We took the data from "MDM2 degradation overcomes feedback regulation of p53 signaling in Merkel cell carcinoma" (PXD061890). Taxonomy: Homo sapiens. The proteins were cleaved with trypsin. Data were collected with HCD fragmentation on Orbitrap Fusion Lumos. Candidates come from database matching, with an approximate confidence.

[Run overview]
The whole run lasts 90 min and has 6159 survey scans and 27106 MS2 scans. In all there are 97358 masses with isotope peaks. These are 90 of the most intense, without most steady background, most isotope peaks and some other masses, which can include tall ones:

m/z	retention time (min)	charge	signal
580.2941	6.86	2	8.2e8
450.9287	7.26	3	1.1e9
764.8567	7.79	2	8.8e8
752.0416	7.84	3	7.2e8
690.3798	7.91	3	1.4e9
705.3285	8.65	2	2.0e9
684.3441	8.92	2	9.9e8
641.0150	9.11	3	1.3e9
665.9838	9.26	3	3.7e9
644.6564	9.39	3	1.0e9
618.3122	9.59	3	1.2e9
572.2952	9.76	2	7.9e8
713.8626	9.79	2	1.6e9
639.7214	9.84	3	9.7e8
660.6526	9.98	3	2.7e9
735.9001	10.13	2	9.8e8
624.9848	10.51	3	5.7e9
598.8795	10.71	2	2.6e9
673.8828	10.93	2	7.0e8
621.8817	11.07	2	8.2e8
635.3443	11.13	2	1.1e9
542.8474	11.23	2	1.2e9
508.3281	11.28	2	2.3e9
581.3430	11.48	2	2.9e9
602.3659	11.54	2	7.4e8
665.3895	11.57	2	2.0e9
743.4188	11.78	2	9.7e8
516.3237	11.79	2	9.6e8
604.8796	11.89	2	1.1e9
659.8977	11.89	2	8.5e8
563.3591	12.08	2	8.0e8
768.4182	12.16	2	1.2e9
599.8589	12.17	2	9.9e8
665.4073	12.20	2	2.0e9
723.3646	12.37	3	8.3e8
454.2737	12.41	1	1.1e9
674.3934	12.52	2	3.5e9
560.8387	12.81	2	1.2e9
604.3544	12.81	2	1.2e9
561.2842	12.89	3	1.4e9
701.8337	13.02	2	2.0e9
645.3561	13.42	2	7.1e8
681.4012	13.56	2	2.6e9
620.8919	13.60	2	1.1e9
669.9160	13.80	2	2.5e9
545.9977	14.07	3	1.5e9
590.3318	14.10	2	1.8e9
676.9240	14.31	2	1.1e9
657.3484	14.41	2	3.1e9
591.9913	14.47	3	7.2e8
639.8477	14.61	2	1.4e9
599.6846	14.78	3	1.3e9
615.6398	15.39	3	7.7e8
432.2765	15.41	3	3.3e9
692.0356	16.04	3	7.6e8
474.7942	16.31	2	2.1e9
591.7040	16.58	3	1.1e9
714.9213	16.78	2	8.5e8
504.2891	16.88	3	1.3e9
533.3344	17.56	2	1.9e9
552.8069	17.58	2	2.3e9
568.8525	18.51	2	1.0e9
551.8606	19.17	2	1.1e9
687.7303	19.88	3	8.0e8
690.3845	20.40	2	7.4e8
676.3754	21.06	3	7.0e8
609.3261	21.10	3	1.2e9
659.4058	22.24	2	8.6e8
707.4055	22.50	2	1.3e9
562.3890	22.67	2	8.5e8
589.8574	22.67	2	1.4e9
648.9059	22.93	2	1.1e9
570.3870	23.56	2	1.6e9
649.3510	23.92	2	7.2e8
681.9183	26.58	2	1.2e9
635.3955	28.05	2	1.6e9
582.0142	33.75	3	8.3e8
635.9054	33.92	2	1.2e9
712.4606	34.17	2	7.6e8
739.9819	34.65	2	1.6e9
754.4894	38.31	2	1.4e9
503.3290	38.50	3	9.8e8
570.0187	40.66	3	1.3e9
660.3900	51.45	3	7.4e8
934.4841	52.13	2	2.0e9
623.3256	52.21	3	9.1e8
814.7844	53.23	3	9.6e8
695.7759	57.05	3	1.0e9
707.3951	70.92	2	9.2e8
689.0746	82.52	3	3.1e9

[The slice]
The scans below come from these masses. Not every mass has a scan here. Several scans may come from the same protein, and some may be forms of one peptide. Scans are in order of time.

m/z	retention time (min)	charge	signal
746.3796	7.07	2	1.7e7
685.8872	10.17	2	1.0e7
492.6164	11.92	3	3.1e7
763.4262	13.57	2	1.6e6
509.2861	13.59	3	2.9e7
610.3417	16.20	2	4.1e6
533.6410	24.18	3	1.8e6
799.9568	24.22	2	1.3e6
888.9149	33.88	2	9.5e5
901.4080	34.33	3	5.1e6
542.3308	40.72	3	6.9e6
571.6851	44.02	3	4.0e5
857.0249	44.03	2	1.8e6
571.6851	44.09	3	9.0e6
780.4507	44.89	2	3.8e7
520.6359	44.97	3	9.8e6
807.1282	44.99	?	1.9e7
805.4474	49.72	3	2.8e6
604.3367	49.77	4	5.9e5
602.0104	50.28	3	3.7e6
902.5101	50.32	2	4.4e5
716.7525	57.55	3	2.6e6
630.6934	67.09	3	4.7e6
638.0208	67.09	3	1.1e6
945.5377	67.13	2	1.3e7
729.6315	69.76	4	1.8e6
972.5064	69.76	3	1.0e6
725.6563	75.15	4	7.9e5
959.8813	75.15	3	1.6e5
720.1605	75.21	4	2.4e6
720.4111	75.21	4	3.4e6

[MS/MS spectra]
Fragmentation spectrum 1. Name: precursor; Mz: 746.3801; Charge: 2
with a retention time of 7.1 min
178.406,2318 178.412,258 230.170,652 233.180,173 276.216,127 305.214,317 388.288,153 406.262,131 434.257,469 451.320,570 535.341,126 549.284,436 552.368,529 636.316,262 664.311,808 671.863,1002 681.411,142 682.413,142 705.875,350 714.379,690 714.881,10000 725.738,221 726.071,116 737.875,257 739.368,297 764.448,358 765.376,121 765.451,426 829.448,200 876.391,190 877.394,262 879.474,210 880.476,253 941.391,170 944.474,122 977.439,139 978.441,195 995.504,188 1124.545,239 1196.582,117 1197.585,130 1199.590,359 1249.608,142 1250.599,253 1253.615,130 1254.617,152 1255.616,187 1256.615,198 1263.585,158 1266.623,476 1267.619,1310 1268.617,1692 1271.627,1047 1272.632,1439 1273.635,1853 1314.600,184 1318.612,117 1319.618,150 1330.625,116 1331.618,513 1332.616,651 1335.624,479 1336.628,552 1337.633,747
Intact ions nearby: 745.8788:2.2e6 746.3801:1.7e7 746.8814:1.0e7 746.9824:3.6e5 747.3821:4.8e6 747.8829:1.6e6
Possible identities:
1. (tmtpro)-EDDM(ox)ETK(tmtpro) 90%
Ion assignments:
178.406,2318 [none] 178.412,258 [none] 230.170,652 [none] 233.180,173 [none] 276.216,127 [none] 305.214,317 [cleaved tag] 388.288,153 [none] 406.262,131 [a1] 434.257,469 [b1] 451.320,570 [y1] 535.341,126 [y2-NH3] 549.284,436 [b2] 552.368,529 [y2] 636.316,262 [a3] 664.311,808 [b3] 671.863,1002 [none] 681.411,142 [y3] 682.413,142 [none] 705.875,350 [none] 714.379,690 [prec-CH4SO++] 714.881,10000 [none] 725.738,221 [none] 726.071,116 [none] 737.875,257 [none] 739.368,297 [none] 764.448,358 [y4-CH4SO] 765.376,121 [none] 765.451,426 [none] 829.448,200 [none] 876.391,190 [b5-CH4SO] 877.394,262 [none] 879.474,210 [y5-CH4SO] 880.476,253 [none] 941.391,170 [none] 944.474,122 [none] 977.439,139 [b6-CH4SO] 978.441,195 [none] 995.504,188 [none] 1124.545,239 [none] 1196.582,117 [none] 1197.585,130 [none] 1199.590,359 [none] 1249.608,142 [none] 1250.599,253 [none] 1253.615,130 [none] 1254.617,152 [none] 1255.616,187 [none] 1256.615,198 [none] 1263.585,158 [none] 1266.623,476 [none] 1267.619,1310 [none] 1268.617,1692 [none] 1271.627,1047 [none] 1272.632,1439 [none] 1273.635,1853 [none] 1314.600,184 [none] 1318.612,117 [none] 1319.618,150 [none] 1330.625,116 [none] 1331.618,513 [none] 1332.616,651 [none] 1335.624,479 [none] 1336.628,552 [none] 1337.633,747 [none]

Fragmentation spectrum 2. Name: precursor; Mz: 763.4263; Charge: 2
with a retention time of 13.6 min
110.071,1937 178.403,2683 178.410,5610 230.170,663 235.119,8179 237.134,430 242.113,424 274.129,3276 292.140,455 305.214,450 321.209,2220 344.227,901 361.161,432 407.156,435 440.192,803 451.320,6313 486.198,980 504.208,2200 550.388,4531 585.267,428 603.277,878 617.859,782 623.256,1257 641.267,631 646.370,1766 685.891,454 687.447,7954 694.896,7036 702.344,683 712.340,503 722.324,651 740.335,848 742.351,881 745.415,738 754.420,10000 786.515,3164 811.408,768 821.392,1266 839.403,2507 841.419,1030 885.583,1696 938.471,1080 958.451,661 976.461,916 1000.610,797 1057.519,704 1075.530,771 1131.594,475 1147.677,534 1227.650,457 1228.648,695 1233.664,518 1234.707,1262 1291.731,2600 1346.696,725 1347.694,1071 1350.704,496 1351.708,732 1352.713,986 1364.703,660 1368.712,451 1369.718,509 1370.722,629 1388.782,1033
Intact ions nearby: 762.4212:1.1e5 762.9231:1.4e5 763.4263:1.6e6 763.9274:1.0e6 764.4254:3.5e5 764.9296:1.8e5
Possible identities:
1. HPGSFDVVHVK(tmtpro) 99%
Ion assignments:
110.071,1937 [imm(H)] 178.403,2683 [none] 178.410,5610 [none] 230.170,663 [none] 235.119,8179 [b2] 237.134,430 [internal VH] 242.113,424 [internal PGS] 274.129,3276 [b3-H2O] 292.140,455 [b3] 305.214,450 [cleaved tag] 321.209,2220 [none] 344.227,901 [none] 361.161,432 [b4-H2O] 407.156,435 [internal GSFD] 440.192,803 [none] 451.320,6313 [y1] 486.198,980 [none] 504.208,2200 [internal PGSFD] 550.388,4531 [y2] 585.267,428 [none] 603.277,878 [internal PGSFDV] 617.859,782 [y8++] 623.256,1257 [b6-H2O] 641.267,631 [b6] 646.370,1766 [y9++] 685.891,454 [y10-H2O++] 687.447,7954 [y3] 694.896,7036 [y10++] 702.344,683 [none] 712.340,503 [a7] 722.324,651 [b7-H2O] 740.335,848 [b7] 742.351,881 [none] 745.415,738 [none] 754.420,10000 [prec-H2O++] 786.515,3164 [y4] 811.408,768 [a8] 821.392,1266 [b8-H2O] 839.403,2507 [b8] 841.419,1030 [none] 885.583,1696 [y5] 938.471,1080 [none] 958.451,661 [b9-H2O] 976.461,916 [b9] 1000.610,797 [y6] 1057.519,704 [b10-H2O] 1075.530,771 [b10] 1131.594,475 [none] 1147.677,534 [y7] 1227.650,457 [none] 1228.648,695 [none] 1233.664,518 [none] 1234.707,1262 [y8] 1291.731,2600 [y9] 1346.696,725 [none] 1347.694,1071 [none] 1350.704,496 [none] 1351.708,732 [none] 1352.713,986 [none] 1364.703,660 [none] 1368.712,451 [none] 1369.718,509 [none] 1370.722,629 [none] 1388.782,1033 [y10]

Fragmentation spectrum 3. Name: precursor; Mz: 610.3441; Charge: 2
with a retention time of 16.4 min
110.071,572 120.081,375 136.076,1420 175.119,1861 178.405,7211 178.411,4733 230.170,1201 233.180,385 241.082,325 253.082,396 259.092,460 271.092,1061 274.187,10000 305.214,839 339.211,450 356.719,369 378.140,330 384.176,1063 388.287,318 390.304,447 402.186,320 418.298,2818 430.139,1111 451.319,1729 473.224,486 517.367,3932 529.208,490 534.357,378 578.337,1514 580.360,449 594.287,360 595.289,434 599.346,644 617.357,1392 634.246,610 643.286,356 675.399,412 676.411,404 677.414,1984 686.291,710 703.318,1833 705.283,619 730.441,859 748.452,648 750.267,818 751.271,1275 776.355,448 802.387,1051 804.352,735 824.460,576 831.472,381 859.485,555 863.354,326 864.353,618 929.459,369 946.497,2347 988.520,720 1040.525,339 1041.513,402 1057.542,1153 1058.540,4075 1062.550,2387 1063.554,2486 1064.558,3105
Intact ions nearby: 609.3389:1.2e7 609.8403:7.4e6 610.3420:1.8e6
Possible identities:
1. (tmtpro)-LVPGC(cam)DVR 95%
Ion assignments:
110.071,572 [none] 120.081,375 [none] 136.076,1420 [none] 175.119,1861 [y1] 178.405,7211 [none] 178.411,4733 [none] 230.170,1201 [none] 233.180,385 [none] 241.082,325 [none] 253.082,396 [none] 259.092,460 [none] 271.092,1061 [none] 274.187,10000 [y2] 305.214,839 [cleaved tag] 339.211,450 [none] 356.719,369 [none] 378.140,330 [none] 384.176,1063 [none] 388.287,318 [none] 390.304,447 [a1] 402.186,320 [none] 418.298,2818 [b1] 430.139,1111 [internal PGC(cam)D] 451.319,1729 [none] 473.224,486 [none] 517.367,3932 [b2] 529.208,490 [internal PGC(cam)DV] 534.357,378 [none] 578.337,1514 [none] 580.360,449 [none] 594.287,360 [none] 595.289,434 [none] 599.346,644 [none] 617.357,1392 [none] 634.246,610 [none] 643.286,356 [none] 675.399,412 [none] 676.411,404 [none] 677.414,1984 [none] 686.291,710 [y6-NH3] 703.318,1833 [y6] 705.283,619 [none] 730.441,859 [none] 748.452,648 [none] 750.267,818 [none] 751.271,1275 [none] 776.355,448 [none] 802.387,1051 [y7] 804.352,735 [none] 824.460,576 [none] 831.472,381 [b5] 859.485,555 [none] 863.354,326 [none] 864.353,618 [none] 929.459,369 [none] 946.497,2347 [b6] 988.520,720 [none] 1040.525,339 [none] 1041.513,402 [none] 1057.542,1153 [none] 1058.540,4075 [none] 1062.550,2387 [none] 1063.554,2486 [none] 1064.558,3105 [none]

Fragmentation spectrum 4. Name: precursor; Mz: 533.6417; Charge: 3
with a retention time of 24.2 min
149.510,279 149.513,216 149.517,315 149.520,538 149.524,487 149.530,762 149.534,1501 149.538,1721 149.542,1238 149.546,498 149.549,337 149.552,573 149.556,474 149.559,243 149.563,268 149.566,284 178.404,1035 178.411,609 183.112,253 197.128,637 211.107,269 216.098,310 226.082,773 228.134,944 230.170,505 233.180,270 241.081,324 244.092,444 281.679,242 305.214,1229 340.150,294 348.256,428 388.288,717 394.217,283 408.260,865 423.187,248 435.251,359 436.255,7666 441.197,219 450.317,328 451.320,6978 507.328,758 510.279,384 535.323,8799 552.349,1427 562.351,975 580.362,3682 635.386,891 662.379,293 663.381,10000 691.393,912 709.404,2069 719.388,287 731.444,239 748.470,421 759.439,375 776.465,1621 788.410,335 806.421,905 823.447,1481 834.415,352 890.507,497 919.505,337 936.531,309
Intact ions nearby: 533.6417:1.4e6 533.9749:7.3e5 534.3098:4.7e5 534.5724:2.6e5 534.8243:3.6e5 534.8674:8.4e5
Possible identities:
1. (tmtpro)-MVQLNEEK(tmtpro) 99%
Ion assignments:
149.510,279 [none] 149.513,216 [none] 149.517,315 [none] 149.520,538 [none] 149.524,487 [none] 149.530,762 [none] 149.534,1501 [none] 149.538,1721 [none] 149.542,1238 [none] 149.546,498 [none] 149.549,337 [none] 149.552,573 [none] 149.556,474 [none] 149.559,243 [none] 149.563,268 [none] 149.566,284 [none] 178.404,1035 [none] 178.411,609 [none] 183.112,253 [none] 197.128,637 [none] 211.107,269 [none] 216.098,310 [internal NE-CO] 226.082,773 [internal NE-H2O] 228.134,944 [internal VQ] 230.170,505 [none] 233.180,270 [none] 241.081,324 [none] 244.092,444 [internal NE] 281.679,242 [y2-H2O++] 305.214,1229 [cleaved tag] 340.150,294 [none] 348.256,428 [none] 388.288,717 [none] 394.217,283 [none] 408.260,865 [a1] 423.187,248 [none] 435.251,359 [none] 436.255,7666 [b1] 441.197,219 [none] 450.317,328 [none] 451.320,6978 [y1] 507.328,758 [a2] 510.279,384 [none] 535.323,8799 [b2] 552.349,1427 [none] 562.351,975 [y2-H2O] 580.362,3682 [y2] 635.386,891 [a3] 662.379,293 [none] 663.381,10000 [b3] 691.393,912 [y3-H2O] 709.404,2069 [y3] 719.388,287 [none] 731.444,239 [none] 748.470,421 [a4] 759.439,375 [b4-NH3] 776.465,1621 [b4] 788.410,335 [none] 806.421,905 [y4-NH3] 823.447,1481 [y4] 834.415,352 [none] 890.507,497 [b5] 919.505,337 [y5-NH3] 936.531,309 [y5]

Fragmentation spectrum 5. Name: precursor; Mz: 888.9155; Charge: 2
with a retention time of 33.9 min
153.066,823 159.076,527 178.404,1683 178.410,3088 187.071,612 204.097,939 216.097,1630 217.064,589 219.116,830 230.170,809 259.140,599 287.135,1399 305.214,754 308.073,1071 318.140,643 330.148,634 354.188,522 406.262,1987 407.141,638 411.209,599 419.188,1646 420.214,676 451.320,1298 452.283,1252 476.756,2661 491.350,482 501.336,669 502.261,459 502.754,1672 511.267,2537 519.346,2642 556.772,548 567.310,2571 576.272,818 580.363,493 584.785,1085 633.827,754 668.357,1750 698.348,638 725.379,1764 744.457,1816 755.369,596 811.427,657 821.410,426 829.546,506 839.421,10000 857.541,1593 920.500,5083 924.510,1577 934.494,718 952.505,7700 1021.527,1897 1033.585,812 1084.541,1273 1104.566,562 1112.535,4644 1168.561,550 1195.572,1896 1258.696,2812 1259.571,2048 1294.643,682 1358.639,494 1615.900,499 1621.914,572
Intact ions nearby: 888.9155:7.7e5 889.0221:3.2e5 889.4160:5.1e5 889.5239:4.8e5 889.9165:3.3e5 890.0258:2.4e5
Possible identities:
1. (tmtpro)-FDTGNLC(cam)M(ox)VTGGAN 99%
Ion assignments:
153.066,823 [none] 159.076,527 [none] 178.404,1683 [none] 178.410,3088 [none] 187.071,612 [y2-NH3] 204.097,939 [y2] 216.097,1630 [internal TGG] 217.064,589 [none] 219.116,830 [none] 230.170,809 [none] 259.140,599 [none] 287.135,1399 [internal TGGA] 305.214,754 [cleaved tag] 308.073,1071 [none] 318.140,643 [y4] 330.148,634 [none] 354.188,522 [none] 406.262,1987 [none] 407.141,638 [internal C(cam)M(ox)V] 411.209,599 [none] 419.188,1646 [y5] 420.214,676 [none] 451.320,1298 [none] 452.283,1252 [b1] 476.756,2661 [none] 491.350,482 [none] 501.336,669 [none] 502.261,459 [none] 502.754,1672 [none] 511.267,2537 [none] 519.346,2642 [none] 556.772,548 [none] 567.310,2571 [b2] 576.272,818 [none] 580.363,493 [none] 584.785,1085 [none] 633.827,754 [none] 668.357,1750 [b3] 698.348,638 [none] 725.379,1764 [b4] 744.457,1816 [none] 755.369,596 [none] 811.427,657 [a5] 821.410,426 [b5-H2O] 829.546,506 [none] 839.421,10000 [b5] 857.541,1593 [none] 920.500,5083 [none] 924.510,1577 [a6] 934.494,718 [b6-H2O] 952.505,7700 [b6] 1021.527,1897 [none] 1033.585,812 [none] 1084.541,1273 [a7] 1104.566,562 [none] 1112.535,4644 [b7] 1168.561,550 [none] 1195.572,1896 [b8-CH4SO] 1258.696,2812 [none] 1259.571,2048 [b8] 1294.643,682 [b9-CH4SO] 1358.639,494 [b9] 1615.900,499 [none] 1621.914,572 [none]

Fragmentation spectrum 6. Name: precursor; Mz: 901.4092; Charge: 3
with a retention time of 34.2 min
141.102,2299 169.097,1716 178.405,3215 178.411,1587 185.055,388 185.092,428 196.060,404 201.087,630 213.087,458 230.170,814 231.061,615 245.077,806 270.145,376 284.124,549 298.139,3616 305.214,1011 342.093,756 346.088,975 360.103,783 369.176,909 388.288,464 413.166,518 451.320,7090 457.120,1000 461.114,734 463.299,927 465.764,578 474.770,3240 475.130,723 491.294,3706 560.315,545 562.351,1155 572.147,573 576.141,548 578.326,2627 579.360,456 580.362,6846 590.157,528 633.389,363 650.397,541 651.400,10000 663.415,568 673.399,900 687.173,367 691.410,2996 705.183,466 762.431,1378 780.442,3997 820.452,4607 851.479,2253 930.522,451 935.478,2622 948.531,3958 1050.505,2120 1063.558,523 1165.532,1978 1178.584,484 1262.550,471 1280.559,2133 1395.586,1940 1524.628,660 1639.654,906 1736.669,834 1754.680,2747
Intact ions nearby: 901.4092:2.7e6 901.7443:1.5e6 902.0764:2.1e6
Possible identities:
1. (tmtpro)-WSLEDDDDDEDDPAEAEK(tmtpro) 99%
Ion assignments:
141.102,2299 [internal PA-CO] 169.097,1716 [internal PA] 178.405,3215 [none] 178.411,1587 [none] 185.055,388 [none] 185.092,428 [internal DP-CO] 196.060,404 [none] 201.087,630 [internal AE] 213.087,458 [internal DP] 230.170,814 [none] 231.061,615 [internal DD] 245.077,806 [internal ED] 270.145,376 [none] 284.124,549 [internal DPA] 298.139,3616 [internal PAE] 305.214,1011 [cleaved tag] 342.093,756 [internal EDD-H2O] 346.088,975 [internal DDD] 360.103,783 [internal EDD] 369.176,909 [internal PAEA] 388.288,464 [none] 413.166,518 [internal DPAE] 451.320,7090 [y1] 457.120,1000 [none] 461.114,734 [internal DDDD] 463.299,927 [a1] 465.764,578 [y6-H2O++] 474.770,3240 [y6++] 475.130,723 [internal EDDD] 491.294,3706 [b1] 560.315,545 [b2-H2O] 562.351,1155 [y2-H2O] 572.147,573 [none] 576.141,548 [none] 578.326,2627 [b2] 579.360,456 [none] 580.362,6846 [y2] 590.157,528 [none] 633.389,363 [y3-H2O] 650.397,541 [none] 651.400,10000 [y3] 663.415,568 [a3] 673.399,900 [b3-H2O] 687.173,367 [none] 691.410,2996 [b3] 705.183,466 [none] 762.431,1378 [y4-H2O] 780.442,3997 [y4] 820.452,4607 [b4] 851.479,2253 [y5] 930.522,451 [y6-H2O] 935.478,2622 [b5] 948.531,3958 [y6] 1050.505,2120 [b6] 1063.558,523 [y7] 1165.532,1978 [b7] 1178.584,484 [y8] 1262.550,471 [b8-H2O] 1280.559,2133 [b8] 1395.586,1940 [b9] 1524.628,660 [b10] 1639.654,906 [b11] 1736.669,834 [b12-H2O] 1754.680,2747 [b12]

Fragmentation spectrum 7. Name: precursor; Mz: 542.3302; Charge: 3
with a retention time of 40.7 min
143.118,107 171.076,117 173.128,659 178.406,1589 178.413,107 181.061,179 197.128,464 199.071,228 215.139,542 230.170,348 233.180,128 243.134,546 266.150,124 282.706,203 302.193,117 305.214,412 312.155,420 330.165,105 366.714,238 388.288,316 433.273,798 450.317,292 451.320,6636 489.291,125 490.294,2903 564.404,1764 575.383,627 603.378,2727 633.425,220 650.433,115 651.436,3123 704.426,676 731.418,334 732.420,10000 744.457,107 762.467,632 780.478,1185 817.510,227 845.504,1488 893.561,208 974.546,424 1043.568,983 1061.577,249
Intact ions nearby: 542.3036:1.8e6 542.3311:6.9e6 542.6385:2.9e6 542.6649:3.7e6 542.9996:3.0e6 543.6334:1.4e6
Possible identities:
1. (tmtpro)-QGLEIESLK(tmtpro) 99%
Ion assignments:
143.118,107 [none] 171.076,117 [none] 173.128,659 [none] 178.406,1589 [none] 178.413,107 [none] 181.061,179 [none] 197.128,464 [none] 199.071,228 [none] 215.139,542 [internal LE-CO] 230.170,348 [none] 233.180,128 [none] 243.134,546 [internal LE] 266.150,124 [none] 282.706,203 [y2++] 302.193,117 [none] 305.214,412 [cleaved tag] 312.155,420 [internal IES-H2O] 330.165,105 [internal IES] 366.714,238 [none] 388.288,316 [none] 433.273,798 [b1] 450.317,292 [none] 451.320,6636 [y1] 489.291,125 [none] 490.294,2903 [b2] 564.404,1764 [y2] 575.383,627 [a3] 603.378,2727 [b3] 633.425,220 [y3-H2O] 650.433,115 [none] 651.436,3123 [y3] 704.426,676 [a4] 731.418,334 [none] 732.420,10000 [b4] 744.457,107 [none] 762.467,632 [y4-H2O] 780.478,1185 [y4] 817.510,227 [a5] 845.504,1488 [b5] 893.561,208 [y5] 974.546,424 [b6] 1043.568,983 [b7-H2O] 1061.577,249 [b7]

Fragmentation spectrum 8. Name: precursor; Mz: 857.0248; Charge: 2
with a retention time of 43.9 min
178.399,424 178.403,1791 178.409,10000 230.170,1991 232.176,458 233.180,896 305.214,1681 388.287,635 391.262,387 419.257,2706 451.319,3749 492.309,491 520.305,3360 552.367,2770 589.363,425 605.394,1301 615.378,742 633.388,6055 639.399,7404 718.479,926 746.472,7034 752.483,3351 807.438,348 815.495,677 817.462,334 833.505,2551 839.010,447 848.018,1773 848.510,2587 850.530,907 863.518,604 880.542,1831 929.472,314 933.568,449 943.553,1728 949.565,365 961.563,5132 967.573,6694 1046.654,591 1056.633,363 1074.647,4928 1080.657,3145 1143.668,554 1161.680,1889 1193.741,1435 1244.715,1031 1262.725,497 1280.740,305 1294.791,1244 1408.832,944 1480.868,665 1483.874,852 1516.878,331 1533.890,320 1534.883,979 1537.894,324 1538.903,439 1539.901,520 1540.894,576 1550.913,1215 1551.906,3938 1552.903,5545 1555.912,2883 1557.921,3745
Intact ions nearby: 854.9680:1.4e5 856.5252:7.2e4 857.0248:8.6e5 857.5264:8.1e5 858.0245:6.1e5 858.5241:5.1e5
Possible identities:
1. (tmtpro)-NTLLSQISTK(tmtpro) 99%
Ion assignments:
178.399,424 [none] 178.403,1791 [none] 178.409,10000 [none] 230.170,1991 [none] 232.176,458 [none] 233.180,896 [none] 305.214,1681 [cleaved tag] 388.287,635 [none] 391.262,387 [a1] 419.257,2706 [b1] 451.319,3749 [y1] 492.309,491 [a2] 520.305,3360 [b2] 552.367,2770 [y2] 589.363,425 [none] 605.394,1301 [a3] 615.378,742 [b3-H2O] 633.388,6055 [b3] 639.399,7404 [y3] 718.479,926 [a4] 746.472,7034 [b4] 752.483,3351 [y4] 807.438,348 [none] 815.495,677 [b5-H2O] 817.462,334 [none] 833.505,2551 [b5] 839.010,447 [none] 848.018,1773 [prec-H2O++] 848.510,2587 [prec-NH3++] 850.530,907 [none] 863.518,604 [y5-NH3] 880.542,1831 [y5] 929.472,314 [none] 933.568,449 [a6] 943.553,1728 [b6-H2O] 949.565,365 [y6-H2O] 961.563,5132 [b6] 967.573,6694 [y6] 1046.654,591 [a7] 1056.633,363 [b7-H2O] 1074.647,4928 [b7] 1080.657,3145 [y7] 1143.668,554 [b8-H2O] 1161.680,1889 [b8] 1193.741,1435 [y8] 1244.715,1031 [b9-H2O] 1262.725,497 [b9] 1280.740,305 [none] 1294.791,1244 [y9] 1408.832,944 [none] 1480.868,665 [none] 1483.874,852 [none] 1516.878,331 [none] 1533.890,320 [none] 1534.883,979 [none] 1537.894,324 [none] 1538.903,439 [none] 1539.901,520 [none] 1540.894,576 [none] 1550.913,1215 [none] 1551.906,3938 [none] 1552.903,5545 [none] 1555.912,2883 [none] 1557.921,3745 [none]

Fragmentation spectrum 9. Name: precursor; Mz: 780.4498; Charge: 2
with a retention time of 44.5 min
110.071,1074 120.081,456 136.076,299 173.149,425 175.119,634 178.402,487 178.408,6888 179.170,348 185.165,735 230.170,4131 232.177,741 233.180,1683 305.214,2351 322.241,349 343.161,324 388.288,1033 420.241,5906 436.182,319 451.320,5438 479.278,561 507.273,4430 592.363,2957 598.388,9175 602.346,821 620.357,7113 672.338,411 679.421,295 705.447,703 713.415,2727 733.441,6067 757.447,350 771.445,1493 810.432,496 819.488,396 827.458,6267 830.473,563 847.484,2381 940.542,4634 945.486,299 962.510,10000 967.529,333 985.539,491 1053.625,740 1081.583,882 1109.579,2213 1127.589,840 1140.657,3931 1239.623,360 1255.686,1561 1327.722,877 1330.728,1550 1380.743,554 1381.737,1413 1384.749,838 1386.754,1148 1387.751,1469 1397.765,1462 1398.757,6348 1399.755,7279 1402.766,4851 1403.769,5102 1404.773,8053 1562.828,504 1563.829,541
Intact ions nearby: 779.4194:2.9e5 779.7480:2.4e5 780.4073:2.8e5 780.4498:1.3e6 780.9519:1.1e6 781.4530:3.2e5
Possible identities:
1. (tmtpro)-DSIINDFK(tmtpro) 99%
Ion assignments:
110.071,1074 [none] 120.081,456 [imm(F)] 136.076,299 [none] 173.149,425 [none] 175.119,634 [none] 178.402,487 [none] 178.408,6888 [none] 179.170,348 [none] 185.165,735 [none] 230.170,4131 [none] 232.177,741 [none] 233.180,1683 [none] 305.214,2351 [cleaved tag] 322.241,349 [none] 343.161,324 [internal IND] 388.288,1033 [none] 420.241,5906 [b1] 436.182,319 [none] 451.320,5438 [y1] 479.278,561 [a2] 507.273,4430 [b2] 592.363,2957 [a3] 598.388,9175 [y2] 602.346,821 [b3-H2O] 620.357,7113 [b3] 672.338,411 [none] 679.421,295 [none] 705.447,703 [a4] 713.415,2727 [y3] 733.441,6067 [b4] 757.447,350 [none] 771.445,1493 [prec-H2O++] 810.432,496 [y4-NH3] 819.488,396 [a5] 827.458,6267 [y4] 830.473,563 [none] 847.484,2381 [b5] 940.542,4634 [y5] 945.486,299 [b6-NH3] 962.510,10000 [b6] 967.529,333 [none] 985.539,491 [none] 1053.625,740 [y6] 1081.583,882 [a7] 1109.579,2213 [b7] 1127.589,840 [none] 1140.657,3931 [y7] 1239.623,360 [none] 1255.686,1561 [none] 1327.722,877 [none] 1330.728,1550 [none] 1380.743,554 [none] 1381.737,1413 [none] 1384.749,838 [none] 1386.754,1148 [none] 1387.751,1469 [none] 1397.765,1462 [none] 1398.757,6348 [none] 1399.755,7279 [none] 1402.766,4851 [none] 1403.769,5102 [none] 1404.773,8053 [none] 1562.828,504 [none] 1563.829,541 [none]

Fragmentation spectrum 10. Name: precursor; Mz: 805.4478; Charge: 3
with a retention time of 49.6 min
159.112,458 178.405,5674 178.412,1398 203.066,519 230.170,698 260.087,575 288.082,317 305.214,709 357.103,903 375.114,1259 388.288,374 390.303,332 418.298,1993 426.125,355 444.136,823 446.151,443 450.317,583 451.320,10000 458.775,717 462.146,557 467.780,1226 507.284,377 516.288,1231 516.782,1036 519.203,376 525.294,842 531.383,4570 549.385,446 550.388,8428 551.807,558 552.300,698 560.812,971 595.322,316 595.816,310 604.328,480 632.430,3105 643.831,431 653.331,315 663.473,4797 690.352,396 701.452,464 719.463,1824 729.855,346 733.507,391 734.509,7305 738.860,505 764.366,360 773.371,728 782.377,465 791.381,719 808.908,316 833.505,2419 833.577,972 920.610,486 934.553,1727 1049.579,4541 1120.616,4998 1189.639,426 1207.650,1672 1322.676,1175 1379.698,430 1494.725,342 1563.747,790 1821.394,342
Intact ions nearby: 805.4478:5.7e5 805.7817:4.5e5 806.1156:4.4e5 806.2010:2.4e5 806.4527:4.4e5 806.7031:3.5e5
Possible identities:
1. (tmtpro)-LITSNTDASDGDSVALVK(tmtpro) 99%
Ion assignments:
159.112,458 [none] 178.405,5674 [none] 178.412,1398 [none] 203.066,519 [internal SD] 230.170,698 [none] 260.087,575 [internal SDG] 288.082,317 [internal DGD] 305.214,709 [cleaved tag] 357.103,903 [none] 375.114,1259 [internal SDGD] 388.288,374 [none] 390.303,332 [a1] 418.298,1993 [b1] 426.125,355 [none] 444.136,823 [none] 446.151,443 [none] 450.317,583 [none] 451.320,10000 [y1] 458.775,717 [none] 462.146,557 [none] 467.780,1226 [none] 507.284,377 [none] 516.288,1231 [none] 516.782,1036 [none] 519.203,376 [none] 525.294,842 [none] 531.383,4570 [b2] 549.385,446 [none] 550.388,8428 [y2] 551.807,558 [none] 552.300,698 [none] 560.812,971 [none] 595.322,316 [none] 595.816,310 [none] 604.328,480 [none] 632.430,3105 [b3] 643.831,431 [none] 653.331,315 [none] 663.473,4797 [y3] 690.352,396 [none] 701.452,464 [b4-H2O] 719.463,1824 [b4] 729.855,346 [none] 733.507,391 [none] 734.509,7305 [y4] 738.860,505 [none] 764.366,360 [none] 773.371,728 [none] 782.377,465 [none] 791.381,719 [none] 808.908,316 [none] 833.505,2419 [b5] 833.577,972 [y5] 920.610,486 [y6] 934.553,1727 [b6] 1049.579,4541 [b7] 1120.616,4998 [b8] 1189.639,426 [b9-H2O] 1207.650,1672 [b9] 1322.676,1175 [b10] 1379.698,430 [b11] 1494.725,342 [b12] 1563.747,790 [b13-H2O] 1821.394,342 [none]

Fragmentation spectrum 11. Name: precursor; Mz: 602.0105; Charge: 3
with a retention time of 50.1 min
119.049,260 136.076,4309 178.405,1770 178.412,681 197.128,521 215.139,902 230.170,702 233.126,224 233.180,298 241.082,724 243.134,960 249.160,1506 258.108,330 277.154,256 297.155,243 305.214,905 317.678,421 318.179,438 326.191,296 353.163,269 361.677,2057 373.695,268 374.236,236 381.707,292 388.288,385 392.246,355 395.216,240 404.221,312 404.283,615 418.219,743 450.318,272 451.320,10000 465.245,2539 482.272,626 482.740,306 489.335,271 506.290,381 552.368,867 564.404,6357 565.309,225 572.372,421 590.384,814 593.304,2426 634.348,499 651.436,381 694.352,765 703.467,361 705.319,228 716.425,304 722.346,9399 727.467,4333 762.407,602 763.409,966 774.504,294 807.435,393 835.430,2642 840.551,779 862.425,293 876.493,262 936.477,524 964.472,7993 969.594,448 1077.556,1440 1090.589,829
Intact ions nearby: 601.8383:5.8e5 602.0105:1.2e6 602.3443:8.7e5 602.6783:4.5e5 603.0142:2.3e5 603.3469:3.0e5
Possible identities:
1. (tmtpro)-C(cam)QEIEIYLK(tmtpro) 99%
Ion assignments:
119.049,260 [none] 136.076,4309 [imm(Y)] 178.405,1770 [none] 178.412,681 [none] 197.128,521 [none] 215.139,902 [internal EI-CO] 230.170,702 [none] 233.126,224 [none] 233.180,298 [none] 241.082,724 [none] 243.134,960 [internal EI] 249.160,1506 [internal IY-CO] 258.108,330 [internal QE] 277.154,256 [internal IY] 297.155,243 [none] 305.214,905 [cleaved tag] 317.678,421 [none] 318.179,438 [none] 326.191,296 [none] 353.163,269 [none] 361.677,2057 [none] 373.695,268 [none] 374.236,236 [none] 381.707,292 [none] 388.288,385 [none] 392.246,355 [none] 395.216,240 [none] 404.221,312 [none] 404.283,615 [none] 418.219,743 [none] 450.318,272 [none] 451.320,10000 [y1] 465.245,2539 [b1] 482.272,626 [none] 482.740,306 [none] 489.335,271 [none] 506.290,381 [none] 552.368,867 [none] 564.404,6357 [y2] 565.309,225 [a2] 572.372,421 [none] 590.384,814 [none] 593.304,2426 [b2] 634.348,499 [none] 651.436,381 [none] 694.352,765 [a3] 703.467,361 [none] 705.319,228 [b3-NH3] 716.425,304 [none] 722.346,9399 [b3] 727.467,4333 [y3] 762.407,602 [none] 763.409,966 [none] 774.504,294 [none] 807.435,393 [a4] 835.430,2642 [b4] 840.551,779 [y4] 862.425,293 [none] 876.493,262 [none] 936.477,524 [a5] 964.472,7993 [b5] 969.594,448 [y5] 1077.556,1440 [b6] 1090.589,829 [none]

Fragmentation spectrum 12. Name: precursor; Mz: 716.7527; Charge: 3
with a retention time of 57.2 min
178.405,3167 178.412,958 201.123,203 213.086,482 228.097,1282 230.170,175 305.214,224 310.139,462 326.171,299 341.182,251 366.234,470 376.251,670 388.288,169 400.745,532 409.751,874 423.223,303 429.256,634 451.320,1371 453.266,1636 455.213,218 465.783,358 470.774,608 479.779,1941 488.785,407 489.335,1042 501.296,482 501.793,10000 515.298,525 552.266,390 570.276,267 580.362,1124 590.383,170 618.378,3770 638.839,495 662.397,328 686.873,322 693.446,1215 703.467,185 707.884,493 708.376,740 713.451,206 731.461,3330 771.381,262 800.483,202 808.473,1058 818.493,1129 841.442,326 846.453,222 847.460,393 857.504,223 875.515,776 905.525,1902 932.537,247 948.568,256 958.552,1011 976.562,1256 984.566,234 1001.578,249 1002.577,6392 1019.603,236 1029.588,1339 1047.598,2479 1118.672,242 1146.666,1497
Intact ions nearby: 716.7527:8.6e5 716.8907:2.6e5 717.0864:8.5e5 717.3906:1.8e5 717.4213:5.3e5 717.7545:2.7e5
Possible identities:
1. (tmtpro)-ALELSGTAVPPDLEK(tmtpro) 99%
Ion assignments:
178.405,3167 [none] 178.412,958 [none] 201.123,203 [internal LS] 213.086,482 [internal PD] 228.097,1282 [none] 230.170,175 [none] 305.214,224 [cleaved tag] 310.139,462 [internal PPD] 326.171,299 [internal PDL] 341.182,251 [none] 366.234,470 [none] 376.251,670 [b1] 388.288,169 [none] 400.745,532 [none] 409.751,874 [none] 423.223,303 [internal PPDL] 429.256,634 [none] 451.320,1371 [y1] 453.266,1636 [y5++] 455.213,218 [internal PDLE] 465.783,358 [none] 470.774,608 [none] 479.779,1941 [none] 488.785,407 [none] 489.335,1042 [b2] 501.296,482 [none] 501.793,10000 [y6++] 515.298,525 [none] 552.266,390 [internal PPDLE] 570.276,267 [none] 580.362,1124 [y2] 590.383,170 [a3] 618.378,3770 [b3] 638.839,495 [none] 662.397,328 [none] 686.873,322 [none] 693.446,1215 [y3] 703.467,185 [a4] 707.884,493 [none] 708.376,740 [none] 713.451,206 [b4-H2O] 731.461,3330 [b4] 771.381,262 [none] 800.483,202 [b5-H2O] 808.473,1058 [y4] 818.493,1129 [b5] 841.442,326 [none] 846.453,222 [none] 847.460,393 [none] 857.504,223 [b6-H2O] 875.515,776 [b6] 905.525,1902 [y5] 932.537,247 [none] 948.568,256 [a7] 958.552,1011 [b7-H2O] 976.562,1256 [b7] 984.566,234 [y6-H2O] 1001.578,249 [none] 1002.577,6392 [y6] 1019.603,236 [a8] 1029.588,1339 [b8-H2O] 1047.598,2479 [b8] 1118.672,242 [a9] 1146.666,1497 [b9]

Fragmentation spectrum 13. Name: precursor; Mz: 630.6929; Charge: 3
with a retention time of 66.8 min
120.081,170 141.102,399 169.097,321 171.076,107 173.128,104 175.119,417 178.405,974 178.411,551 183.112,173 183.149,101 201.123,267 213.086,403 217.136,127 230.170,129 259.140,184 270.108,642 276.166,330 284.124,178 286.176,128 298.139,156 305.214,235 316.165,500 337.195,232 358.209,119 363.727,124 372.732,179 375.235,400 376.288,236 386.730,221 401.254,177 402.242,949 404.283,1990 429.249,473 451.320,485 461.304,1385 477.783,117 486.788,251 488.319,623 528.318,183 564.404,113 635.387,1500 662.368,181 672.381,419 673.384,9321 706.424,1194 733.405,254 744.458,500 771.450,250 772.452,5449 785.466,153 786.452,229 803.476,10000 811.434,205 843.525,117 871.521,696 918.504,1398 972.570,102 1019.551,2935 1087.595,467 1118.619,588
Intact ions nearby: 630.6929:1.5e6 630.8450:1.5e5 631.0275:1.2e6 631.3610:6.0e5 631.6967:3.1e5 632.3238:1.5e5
Possible identities:
1. (tmtpro)-VGPDVVTDPAFLVTR 99%
Ion assignments:
120.081,170 [imm(F)] 141.102,399 [internal PA-CO] 169.097,321 [internal PA] 171.076,107 [none] 173.128,104 [internal VT-CO] 175.119,417 [y1] 178.405,974 [none] 178.411,551 [none] 183.112,173 [internal VT-H2O] 183.149,101 [none] 201.123,267 [internal VT] 213.086,403 [internal PD] 217.136,127 [none] 230.170,129 [none] 259.140,184 [y2-NH3] 270.108,642 [internal GPD] 276.166,330 [y2] 284.124,178 [internal DPA] 286.176,128 [none] 298.139,156 [none] 305.214,235 [cleaved tag] 316.165,500 [internal PAF] 337.195,232 [none] 358.209,119 [y3-NH3] 363.727,124 [none] 372.732,179 [none] 375.235,400 [y3] 376.288,236 [a1] 386.730,221 [none] 401.254,177 [none] 402.242,949 [y7++] 404.283,1990 [b1] 429.249,473 [internal PAFL] 451.320,485 [none] 461.304,1385 [b2] 477.783,117 [none] 486.788,251 [none] 488.319,623 [y4] 528.318,183 [internal PAFLV] 564.404,113 [none] 635.387,1500 [y5] 662.368,181 [none] 672.381,419 [none] 673.384,9321 [b4] 706.424,1194 [y6] 733.405,254 [none] 744.458,500 [a5] 771.450,250 [none] 772.452,5449 [b5] 785.466,153 [y7-H2O] 786.452,229 [y7-NH3] 803.476,10000 [y7] 811.434,205 [none] 843.525,117 [a6] 871.521,696 [b6] 918.504,1398 [y8] 972.570,102 [b7] 1019.551,2935 [y9] 1087.595,467 [b8] 1118.619,588 [y10]

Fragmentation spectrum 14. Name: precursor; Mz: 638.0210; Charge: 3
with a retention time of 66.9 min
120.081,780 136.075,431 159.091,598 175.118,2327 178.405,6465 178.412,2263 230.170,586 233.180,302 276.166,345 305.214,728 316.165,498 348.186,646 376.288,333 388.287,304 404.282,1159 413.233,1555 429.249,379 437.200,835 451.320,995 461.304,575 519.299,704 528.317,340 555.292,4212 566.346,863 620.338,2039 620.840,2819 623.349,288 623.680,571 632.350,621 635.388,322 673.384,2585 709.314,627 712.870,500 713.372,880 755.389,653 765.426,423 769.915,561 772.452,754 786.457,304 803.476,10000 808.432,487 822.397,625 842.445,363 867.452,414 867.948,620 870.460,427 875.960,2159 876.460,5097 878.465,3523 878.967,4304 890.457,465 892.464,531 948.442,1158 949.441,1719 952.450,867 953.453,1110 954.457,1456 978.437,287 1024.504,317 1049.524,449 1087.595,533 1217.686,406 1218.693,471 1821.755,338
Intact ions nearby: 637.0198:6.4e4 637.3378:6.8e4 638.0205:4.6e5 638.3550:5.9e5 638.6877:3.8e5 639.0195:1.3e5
Against scan 13, the neutral mass is about 21.98 Da heavier. Recurring here: that scan's b1, b2, b4, b5, y1, y2, y5 and y7.
Possible identities:
1. (tmtpro)-VGPDVVTDPAFLVTR, carrying a sodium ion in place of a proton (+21.982 Da) at an undetermined site 90%
Ion assignments:
120.081,780 [imm(F)] 136.075,431 [none] 159.091,598 [none] 175.118,2327 [y1] 178.405,6465 [none] 178.412,2263 [none] 230.170,586 [none] 233.180,302 [none] 276.166,345 [y2] 305.214,728 [cleaved tag] 316.165,498 [internal PAF] 348.186,646 [none] 376.288,333 [a1] 388.287,304 [none] 404.282,1159 [b1] 413.233,1555 [none] 429.249,379 [internal PAFL] 437.200,835 [internal VVTD(na)] 451.320,995 [none] 461.304,575 [b2] 519.299,704 [none] 528.317,340 [internal PAFLV] 555.292,4212 [none] 566.346,863 [none] 620.338,2039 [y11++] 620.840,2819 [y11++ M+1] 623.349,288 [none] 623.680,571 [none] 632.350,621 [prec-NH3+++] 635.388,322 [y5] 673.384,2585 [b4] 709.314,627 [none] 712.870,500 [none] 713.372,880 [none] 755.389,653 [none] 765.426,423 [none] 769.915,561 [none] 772.452,754 [b5] 786.457,304 [y7-NH3] 803.476,10000 [y7] 808.432,487 [none] 822.397,625 [none] 842.445,363 [none] 867.452,414 [none] 867.948,620 [none] 870.460,427 [none] 875.960,2159 [none] 876.460,5097 [none] 878.465,3523 [none] 878.967,4304 [none] 890.457,465 [none] 892.464,531 [none] 948.442,1158 [none] 949.441,1719 [none] 952.450,867 [none] 953.453,1110 [none] 954.457,1456 [none] 978.437,287 [none] 1024.504,317 [y9-NH3] 1049.524,449 [none] 1087.595,533 [none] 1217.686,406 [none] 1218.693,471 [none] 1821.755,338 [none]

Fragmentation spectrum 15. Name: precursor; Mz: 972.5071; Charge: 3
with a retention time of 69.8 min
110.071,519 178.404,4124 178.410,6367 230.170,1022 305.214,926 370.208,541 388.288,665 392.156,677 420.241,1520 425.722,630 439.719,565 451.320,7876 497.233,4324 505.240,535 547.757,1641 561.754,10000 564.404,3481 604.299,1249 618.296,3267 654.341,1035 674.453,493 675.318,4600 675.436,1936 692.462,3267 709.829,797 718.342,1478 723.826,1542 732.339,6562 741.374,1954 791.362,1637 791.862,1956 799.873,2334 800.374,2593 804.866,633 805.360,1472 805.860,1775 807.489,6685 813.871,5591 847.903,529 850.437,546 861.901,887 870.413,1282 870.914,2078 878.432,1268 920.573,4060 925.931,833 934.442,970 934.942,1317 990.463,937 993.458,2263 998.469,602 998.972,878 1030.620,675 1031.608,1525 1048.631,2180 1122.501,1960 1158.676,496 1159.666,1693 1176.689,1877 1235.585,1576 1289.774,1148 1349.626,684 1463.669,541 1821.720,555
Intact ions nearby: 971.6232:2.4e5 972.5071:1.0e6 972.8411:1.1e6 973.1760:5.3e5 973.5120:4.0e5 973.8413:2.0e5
Possible identities:
1. (tmtpro)-DFSSHDEINNYLQQIDQLK(tmtpro) 99%
Ion assignments:
110.071,519 [imm(H)] 178.404,4124 [none] 178.410,6367 [none] 230.170,1022 [none] 305.214,926 [cleaved tag] 370.208,541 [internal LQQ] 388.288,665 [none] 392.156,677 [internal NNY] 420.241,1520 [b1] 425.722,630 [none] 439.719,565 [b5++] 451.320,7876 [y1] 497.233,4324 [b6++] 505.240,535 [internal INNY] 547.757,1641 [none] 561.754,10000 [b7++] 564.404,3481 [y2] 604.299,1249 [none] 618.296,3267 [b8++] 654.341,1035 [b3] 674.453,493 [y3-H2O] 675.318,4600 [b9++] 675.436,1936 [y3-NH3] 692.462,3267 [y3] 709.829,797 [none] 718.342,1478 [none] 723.826,1542 [b10-NH3++] 732.339,6562 [b10++] 741.374,1954 [b4] 791.362,1637 [none] 791.862,1956 [none] 799.873,2334 [none] 800.374,2593 [none] 804.866,633 [b11-H2O++] 805.360,1472 [b11-NH3++] 805.860,1775 [b11-NH3++ M+1] 807.489,6685 [y4] 813.871,5591 [b11++] 847.903,529 [none] 850.437,546 [a5] 861.901,887 [b12-NH3++] 870.413,1282 [b12++] 870.914,2078 [b12++ M+1] 878.432,1268 [b5] 920.573,4060 [y5] 925.931,833 [b13-NH3++] 934.442,970 [b13++] 934.942,1317 [b13++ M+1] 990.463,937 [none] 993.458,2263 [b6] 998.469,602 [b14++] 998.972,878 [b14++ M+1] 1030.620,675 [y6-H2O] 1031.608,1525 [y6-NH3] 1048.631,2180 [y6] 1122.501,1960 [b7] 1158.676,496 [y7-H2O] 1159.666,1693 [y7-NH3] 1176.689,1877 [y7] 1235.585,1576 [b8] 1289.774,1148 [y8] 1349.626,684 [b9] 1463.669,541 [b10] 1821.720,555 [none]

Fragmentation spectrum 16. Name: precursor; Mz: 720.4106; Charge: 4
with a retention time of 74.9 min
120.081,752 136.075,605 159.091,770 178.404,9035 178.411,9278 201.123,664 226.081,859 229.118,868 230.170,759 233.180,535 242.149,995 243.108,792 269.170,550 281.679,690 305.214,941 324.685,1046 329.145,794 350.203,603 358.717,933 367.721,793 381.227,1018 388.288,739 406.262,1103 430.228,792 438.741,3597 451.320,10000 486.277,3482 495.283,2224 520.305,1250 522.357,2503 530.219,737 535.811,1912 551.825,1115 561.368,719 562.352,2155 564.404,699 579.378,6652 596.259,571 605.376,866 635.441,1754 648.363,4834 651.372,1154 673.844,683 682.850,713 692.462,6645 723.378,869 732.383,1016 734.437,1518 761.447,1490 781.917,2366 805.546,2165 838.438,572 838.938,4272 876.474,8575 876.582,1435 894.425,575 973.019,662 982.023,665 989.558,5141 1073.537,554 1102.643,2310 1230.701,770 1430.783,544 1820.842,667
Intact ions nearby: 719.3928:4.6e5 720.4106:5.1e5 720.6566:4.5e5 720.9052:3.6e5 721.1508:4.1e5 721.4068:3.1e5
Possible identities:
1. (tmtpro)-TNQIDLLQAEISENQAIIQK(tmtpro) selected as M+1 98%
Ion assignments:
120.081,752 [none] 136.075,605 [none] 159.091,770 [none] 178.404,9035 [none] 178.411,9278 [none] 201.123,664 [internal IS] 226.081,859 [none] 229.118,868 [internal ID] 230.170,759 [none] 233.180,535 [none] 242.149,995 [internal QI] 243.108,792 [internal NQ] 269.170,550 [none] 281.679,690 [y2-NH3++] 305.214,941 [cleaved tag] 324.685,1046 [none] 329.145,794 [internal QAE] 350.203,603 [none] 358.717,933 [none] 367.721,793 [none] 381.227,1018 [none] 388.288,739 [none] 406.262,1103 [b1] 430.228,792 [none] 438.741,3597 [none] 451.320,10000 [y1] 486.277,3482 [none] 495.283,2224 [none] 520.305,1250 [b2] 522.357,2503 [none] 530.219,737 [none] 535.811,1912 [none] 551.825,1115 [none] 561.368,719 [y2-H2O] 562.352,2155 [y2-NH3] 564.404,699 [none] 579.378,6652 [y2] 596.259,571 [none] 605.376,866 [none] 635.441,1754 [none] 648.363,4834 [b3] 651.372,1154 [none] 673.844,683 [none] 682.850,713 [none] 692.462,6645 [y3] 723.378,869 [none] 732.383,1016 [none] 734.437,1518 [none] 761.447,1490 [b4] 781.917,2366 [none] 805.546,2165 [y4] 838.438,572 [none] 838.938,4272 [none] 876.474,8575 [b5] 876.582,1435 [y5] 894.425,575 [none] 973.019,662 [none] 982.023,665 [none] 989.558,5141 [b6] 1073.537,554 [none] 1102.643,2310 [b7] 1230.701,770 [b8] 1430.783,544 [b10] 1820.842,667 [none]

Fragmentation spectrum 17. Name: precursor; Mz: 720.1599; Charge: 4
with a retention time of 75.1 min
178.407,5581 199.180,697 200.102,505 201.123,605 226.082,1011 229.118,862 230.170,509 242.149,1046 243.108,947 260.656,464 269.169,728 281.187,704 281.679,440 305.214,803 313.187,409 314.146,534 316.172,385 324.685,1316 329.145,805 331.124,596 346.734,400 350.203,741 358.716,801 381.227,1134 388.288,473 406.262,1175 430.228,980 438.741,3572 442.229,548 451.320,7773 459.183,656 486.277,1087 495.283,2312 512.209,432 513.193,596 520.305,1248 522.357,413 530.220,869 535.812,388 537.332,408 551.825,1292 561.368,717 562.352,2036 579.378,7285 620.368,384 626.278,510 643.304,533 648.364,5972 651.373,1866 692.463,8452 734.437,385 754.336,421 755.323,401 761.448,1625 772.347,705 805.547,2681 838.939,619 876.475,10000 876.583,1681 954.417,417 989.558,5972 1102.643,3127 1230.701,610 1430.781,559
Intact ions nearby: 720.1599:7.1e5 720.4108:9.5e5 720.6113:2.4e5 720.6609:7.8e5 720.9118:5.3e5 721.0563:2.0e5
Possible identities:
1. (tmtpro)-TNQIDLLQAEISENQAIIQK(tmtpro) 99%
Ion assignments:
178.407,5581 [none] 199.180,697 [none] 200.102,505 [internal QA] 201.123,605 [internal IS] 226.082,1011 [none] 229.118,862 [internal ID] 230.170,509 [none] 242.149,1046 [internal QI] 243.108,947 [internal NQ] 260.656,464 [none] 269.169,728 [none] 281.187,704 [none] 281.679,440 [y2-NH3++] 305.214,803 [cleaved tag] 313.187,409 [internal LQA] 314.146,534 [internal NQA] 316.172,385 [none] 324.685,1316 [none] 329.145,805 [internal QAE] 331.124,596 [internal SEN] 346.734,400 [y3++] 350.203,741 [none] 358.716,801 [none] 381.227,1134 [none] 388.288,473 [none] 406.262,1175 [b1] 430.228,980 [none] 438.741,3572 [none] 442.229,548 [internal LQAE] 451.320,7773 [y1] 459.183,656 [internal SENQ] 486.277,1087 [none] 495.283,2312 [none] 512.209,432 [none] 513.193,596 [none] 520.305,1248 [b2] 522.357,413 [none] 530.220,869 [none] 535.812,388 [none] 537.332,408 [none] 551.825,1292 [none] 561.368,717 [y2-H2O] 562.352,2036 [y2-NH3] 579.378,7285 [y2] 620.368,384 [a3] 626.278,510 [none] 643.304,533 [none] 648.364,5972 [b3] 651.373,1866 [none] 692.463,8452 [y3] 734.437,385 [none] 754.336,421 [none] 755.323,401 [none] 761.448,1625 [b4] 772.347,705 [none] 805.547,2681 [y4] 838.939,619 [none] 876.475,10000 [b5] 876.583,1681 [y5] 954.417,417 [none] 989.558,5972 [b6] 1102.643,3127 [b7] 1230.701,610 [b8] 1430.781,559 [b10]

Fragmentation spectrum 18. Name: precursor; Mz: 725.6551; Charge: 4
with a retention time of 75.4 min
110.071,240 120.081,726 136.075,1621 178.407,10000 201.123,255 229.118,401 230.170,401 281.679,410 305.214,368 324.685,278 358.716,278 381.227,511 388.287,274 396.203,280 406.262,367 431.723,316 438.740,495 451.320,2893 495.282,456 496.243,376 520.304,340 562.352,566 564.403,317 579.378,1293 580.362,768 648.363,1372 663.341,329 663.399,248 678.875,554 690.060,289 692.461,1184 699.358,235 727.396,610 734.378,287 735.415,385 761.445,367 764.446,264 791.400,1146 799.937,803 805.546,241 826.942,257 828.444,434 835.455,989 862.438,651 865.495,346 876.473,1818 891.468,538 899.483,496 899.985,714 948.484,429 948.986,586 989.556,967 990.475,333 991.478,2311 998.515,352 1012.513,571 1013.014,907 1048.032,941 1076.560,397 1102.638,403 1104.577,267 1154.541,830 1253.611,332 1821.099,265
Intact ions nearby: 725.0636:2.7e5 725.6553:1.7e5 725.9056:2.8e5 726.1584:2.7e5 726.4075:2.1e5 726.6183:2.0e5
Compared with scan 17, the neutral mass is about 21.98 Da heavier. The peaks in common include scan 17's b4, b5, b6, b7, y1, y2, y3 and y4.
Possible identities:
1. (tmtpro)-TNQIDLLQAEISENQAIIQK(tmtpro), carrying a sodium ion in place of a proton (+21.982 Da) at an undetermined site 90%
Ion assignments:
110.071,240 [none] 120.081,726 [none] 136.075,1621 [none] 178.407,10000 [none] 201.123,255 [none] 229.118,401 [none] 230.170,401 [none] 281.679,410 [y2-NH3++] 305.214,368 [cleaved tag] 324.685,278 [none] 358.716,278 [none] 381.227,511 [none] 388.287,274 [none] 396.203,280 [none] 406.262,367 [b1] 431.723,316 [none] 438.740,495 [none] 451.320,2893 [y1] 495.282,456 [none] 496.243,376 [none] 520.304,340 [b2] 562.352,566 [y2-NH3] 564.403,317 [none] 579.378,1293 [y2] 580.362,768 [none] 648.363,1372 [b3] 663.341,329 [none] 663.399,248 [none] 678.875,554 [y9++] 690.060,289 [none] 692.461,1184 [y3] 699.358,235 [none] 727.396,610 [none] 734.378,287 [none] 735.415,385 [y10++] 761.445,367 [b4] 764.446,264 [none] 791.400,1146 [none] 799.937,803 [y11++] 805.546,241 [y4] 826.942,257 [y12-NH3++] 828.444,434 [none] 835.455,989 [y12++] 862.438,651 [none] 865.495,346 [none] 876.473,1818 [b5] 891.468,538 [none] 899.483,496 [y13++] 899.985,714 [y13++ M+1] 948.484,429 [none] 948.986,586 [none] 989.556,967 [b6] 990.475,333 [none] 991.478,2311 [none] 998.515,352 [none] 1012.513,571 [none] 1013.014,907 [none] 1048.032,941 [none] 1076.560,397 [none] 1102.638,403 [b7] 1104.577,267 [none] 1154.541,830 [none] 1253.611,332 [none] 1821.099,265 [none]

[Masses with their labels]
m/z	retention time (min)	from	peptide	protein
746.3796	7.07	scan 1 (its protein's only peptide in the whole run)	(tmtpro)-EDDM(ox)ETK(tmtpro)	PPME1 (rests on one peptide)
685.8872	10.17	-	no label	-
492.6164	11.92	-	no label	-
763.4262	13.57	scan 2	HPGSFDVVHVK(tmtpro)	RPS4X (or a close relative)
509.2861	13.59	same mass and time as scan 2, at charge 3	HPGSFDVVHVK(tmtpro)	RPS4X (or a close relative)
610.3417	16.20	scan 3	(tmtpro)-LVPGC(cam)DVR	HK2
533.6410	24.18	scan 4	(tmtpro)-MVQLNEEK(tmtpro)	GOLGB1
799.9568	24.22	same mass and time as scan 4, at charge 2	(tmtpro)-MVQLNEEK(tmtpro)	GOLGB1
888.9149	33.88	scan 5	(tmtpro)-FDTGNLC(cam)M(ox)VTGGAN	RPS4X
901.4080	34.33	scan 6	(tmtpro)-WSLEDDDDDEDDPAEAEK(tmtpro)	DDX46
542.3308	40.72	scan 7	(tmtpro)-QGLEIESLK(tmtpro)	GOLGB1
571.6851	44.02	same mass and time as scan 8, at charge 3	(tmtpro)-NTLLSQISTK(tmtpro)	GOLGB1
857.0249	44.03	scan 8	(tmtpro)-NTLLSQISTK(tmtpro)	GOLGB1
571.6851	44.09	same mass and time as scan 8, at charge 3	(tmtpro)-NTLLSQISTK(tmtpro)	GOLGB1
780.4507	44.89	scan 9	(tmtpro)-DSIINDFK(tmtpro)	DDX46
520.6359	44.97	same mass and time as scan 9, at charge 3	(tmtpro)-DSIINDFK(tmtpro)	DDX46
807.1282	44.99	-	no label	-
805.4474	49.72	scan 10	(tmtpro)-LITSNTDASDGDSVALVK(tmtpro)	GOLGB1
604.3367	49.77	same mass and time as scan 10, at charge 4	(tmtpro)-LITSNTDASDGDSVALVK(tmtpro)	GOLGB1
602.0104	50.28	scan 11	(tmtpro)-C(cam)QEIEIYLK(tmtpro)	GOLGB1
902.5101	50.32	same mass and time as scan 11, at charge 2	(tmtpro)-C(cam)QEIEIYLK(tmtpro)	GOLGB1
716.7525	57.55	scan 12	(tmtpro)-ALELSGTAVPPDLEK(tmtpro)	DDX46
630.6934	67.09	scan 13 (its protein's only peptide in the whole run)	(tmtpro)-VGPDVVTDPAFLVTR	IMP3 (rests on one peptide)
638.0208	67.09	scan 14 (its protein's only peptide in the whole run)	(tmtpro)-VGPDVVTDPAFLVTR + a sodium ion in place of a proton (+21.982 Da) (site open)	IMP3 (rests on one peptide)
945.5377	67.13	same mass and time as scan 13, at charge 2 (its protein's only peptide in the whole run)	(tmtpro)-VGPDVVTDPAFLVTR	IMP3 (rests on one peptide)
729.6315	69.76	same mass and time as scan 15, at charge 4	(tmtpro)-DFSSHDEINNYLQQIDQLK(tmtpro)	GOLGB1
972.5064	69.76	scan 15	(tmtpro)-DFSSHDEINNYLQQIDQLK(tmtpro)	GOLGB1
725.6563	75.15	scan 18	(tmtpro)-TNQIDLLQAEISENQAIIQK(tmtpro) with a sodium ion in place of a proton (+21.982 Da); the site is not settled	GOLGB1
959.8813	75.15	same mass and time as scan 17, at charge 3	(tmtpro)-TNQIDLLQAEISENQAIIQK(tmtpro)	GOLGB1
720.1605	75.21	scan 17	(tmtpro)-TNQIDLLQAEISENQAIIQK(tmtpro)	GOLGB1
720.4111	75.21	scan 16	(tmtpro)-TNQIDLLQAEISENQAIIQK(tmtpro) selected as M+1	GOLGB1

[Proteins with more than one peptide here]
- Scans 2 and 5: 2 peptides of Small ribosomal subunit protein eS4, X isoform (RPS4X, P62701). These scans cover residues 175-188 and 201-211 of its 263 residues. 1 of the peptides could also come from a close relative.
- Scans 4, 7, 8, 10, 11, 15, 16, 17 and 18: 7 peptides of Golgin subfamily B member 1 (GOLGB1, Q14789). These scans cover residues 914-921, 1055-1063, 1105-1142, 1349-1357, 1828-1846 and 1871-1880 of its 3259 residues.
- Scans 6, 9 and 12: 3 peptides of Probable ATP-dependent RNA helicase DDX46 (DDX46, Q7L014). These scans cover residues 198-215, 659-666 and 737-751 of its 1031 residues.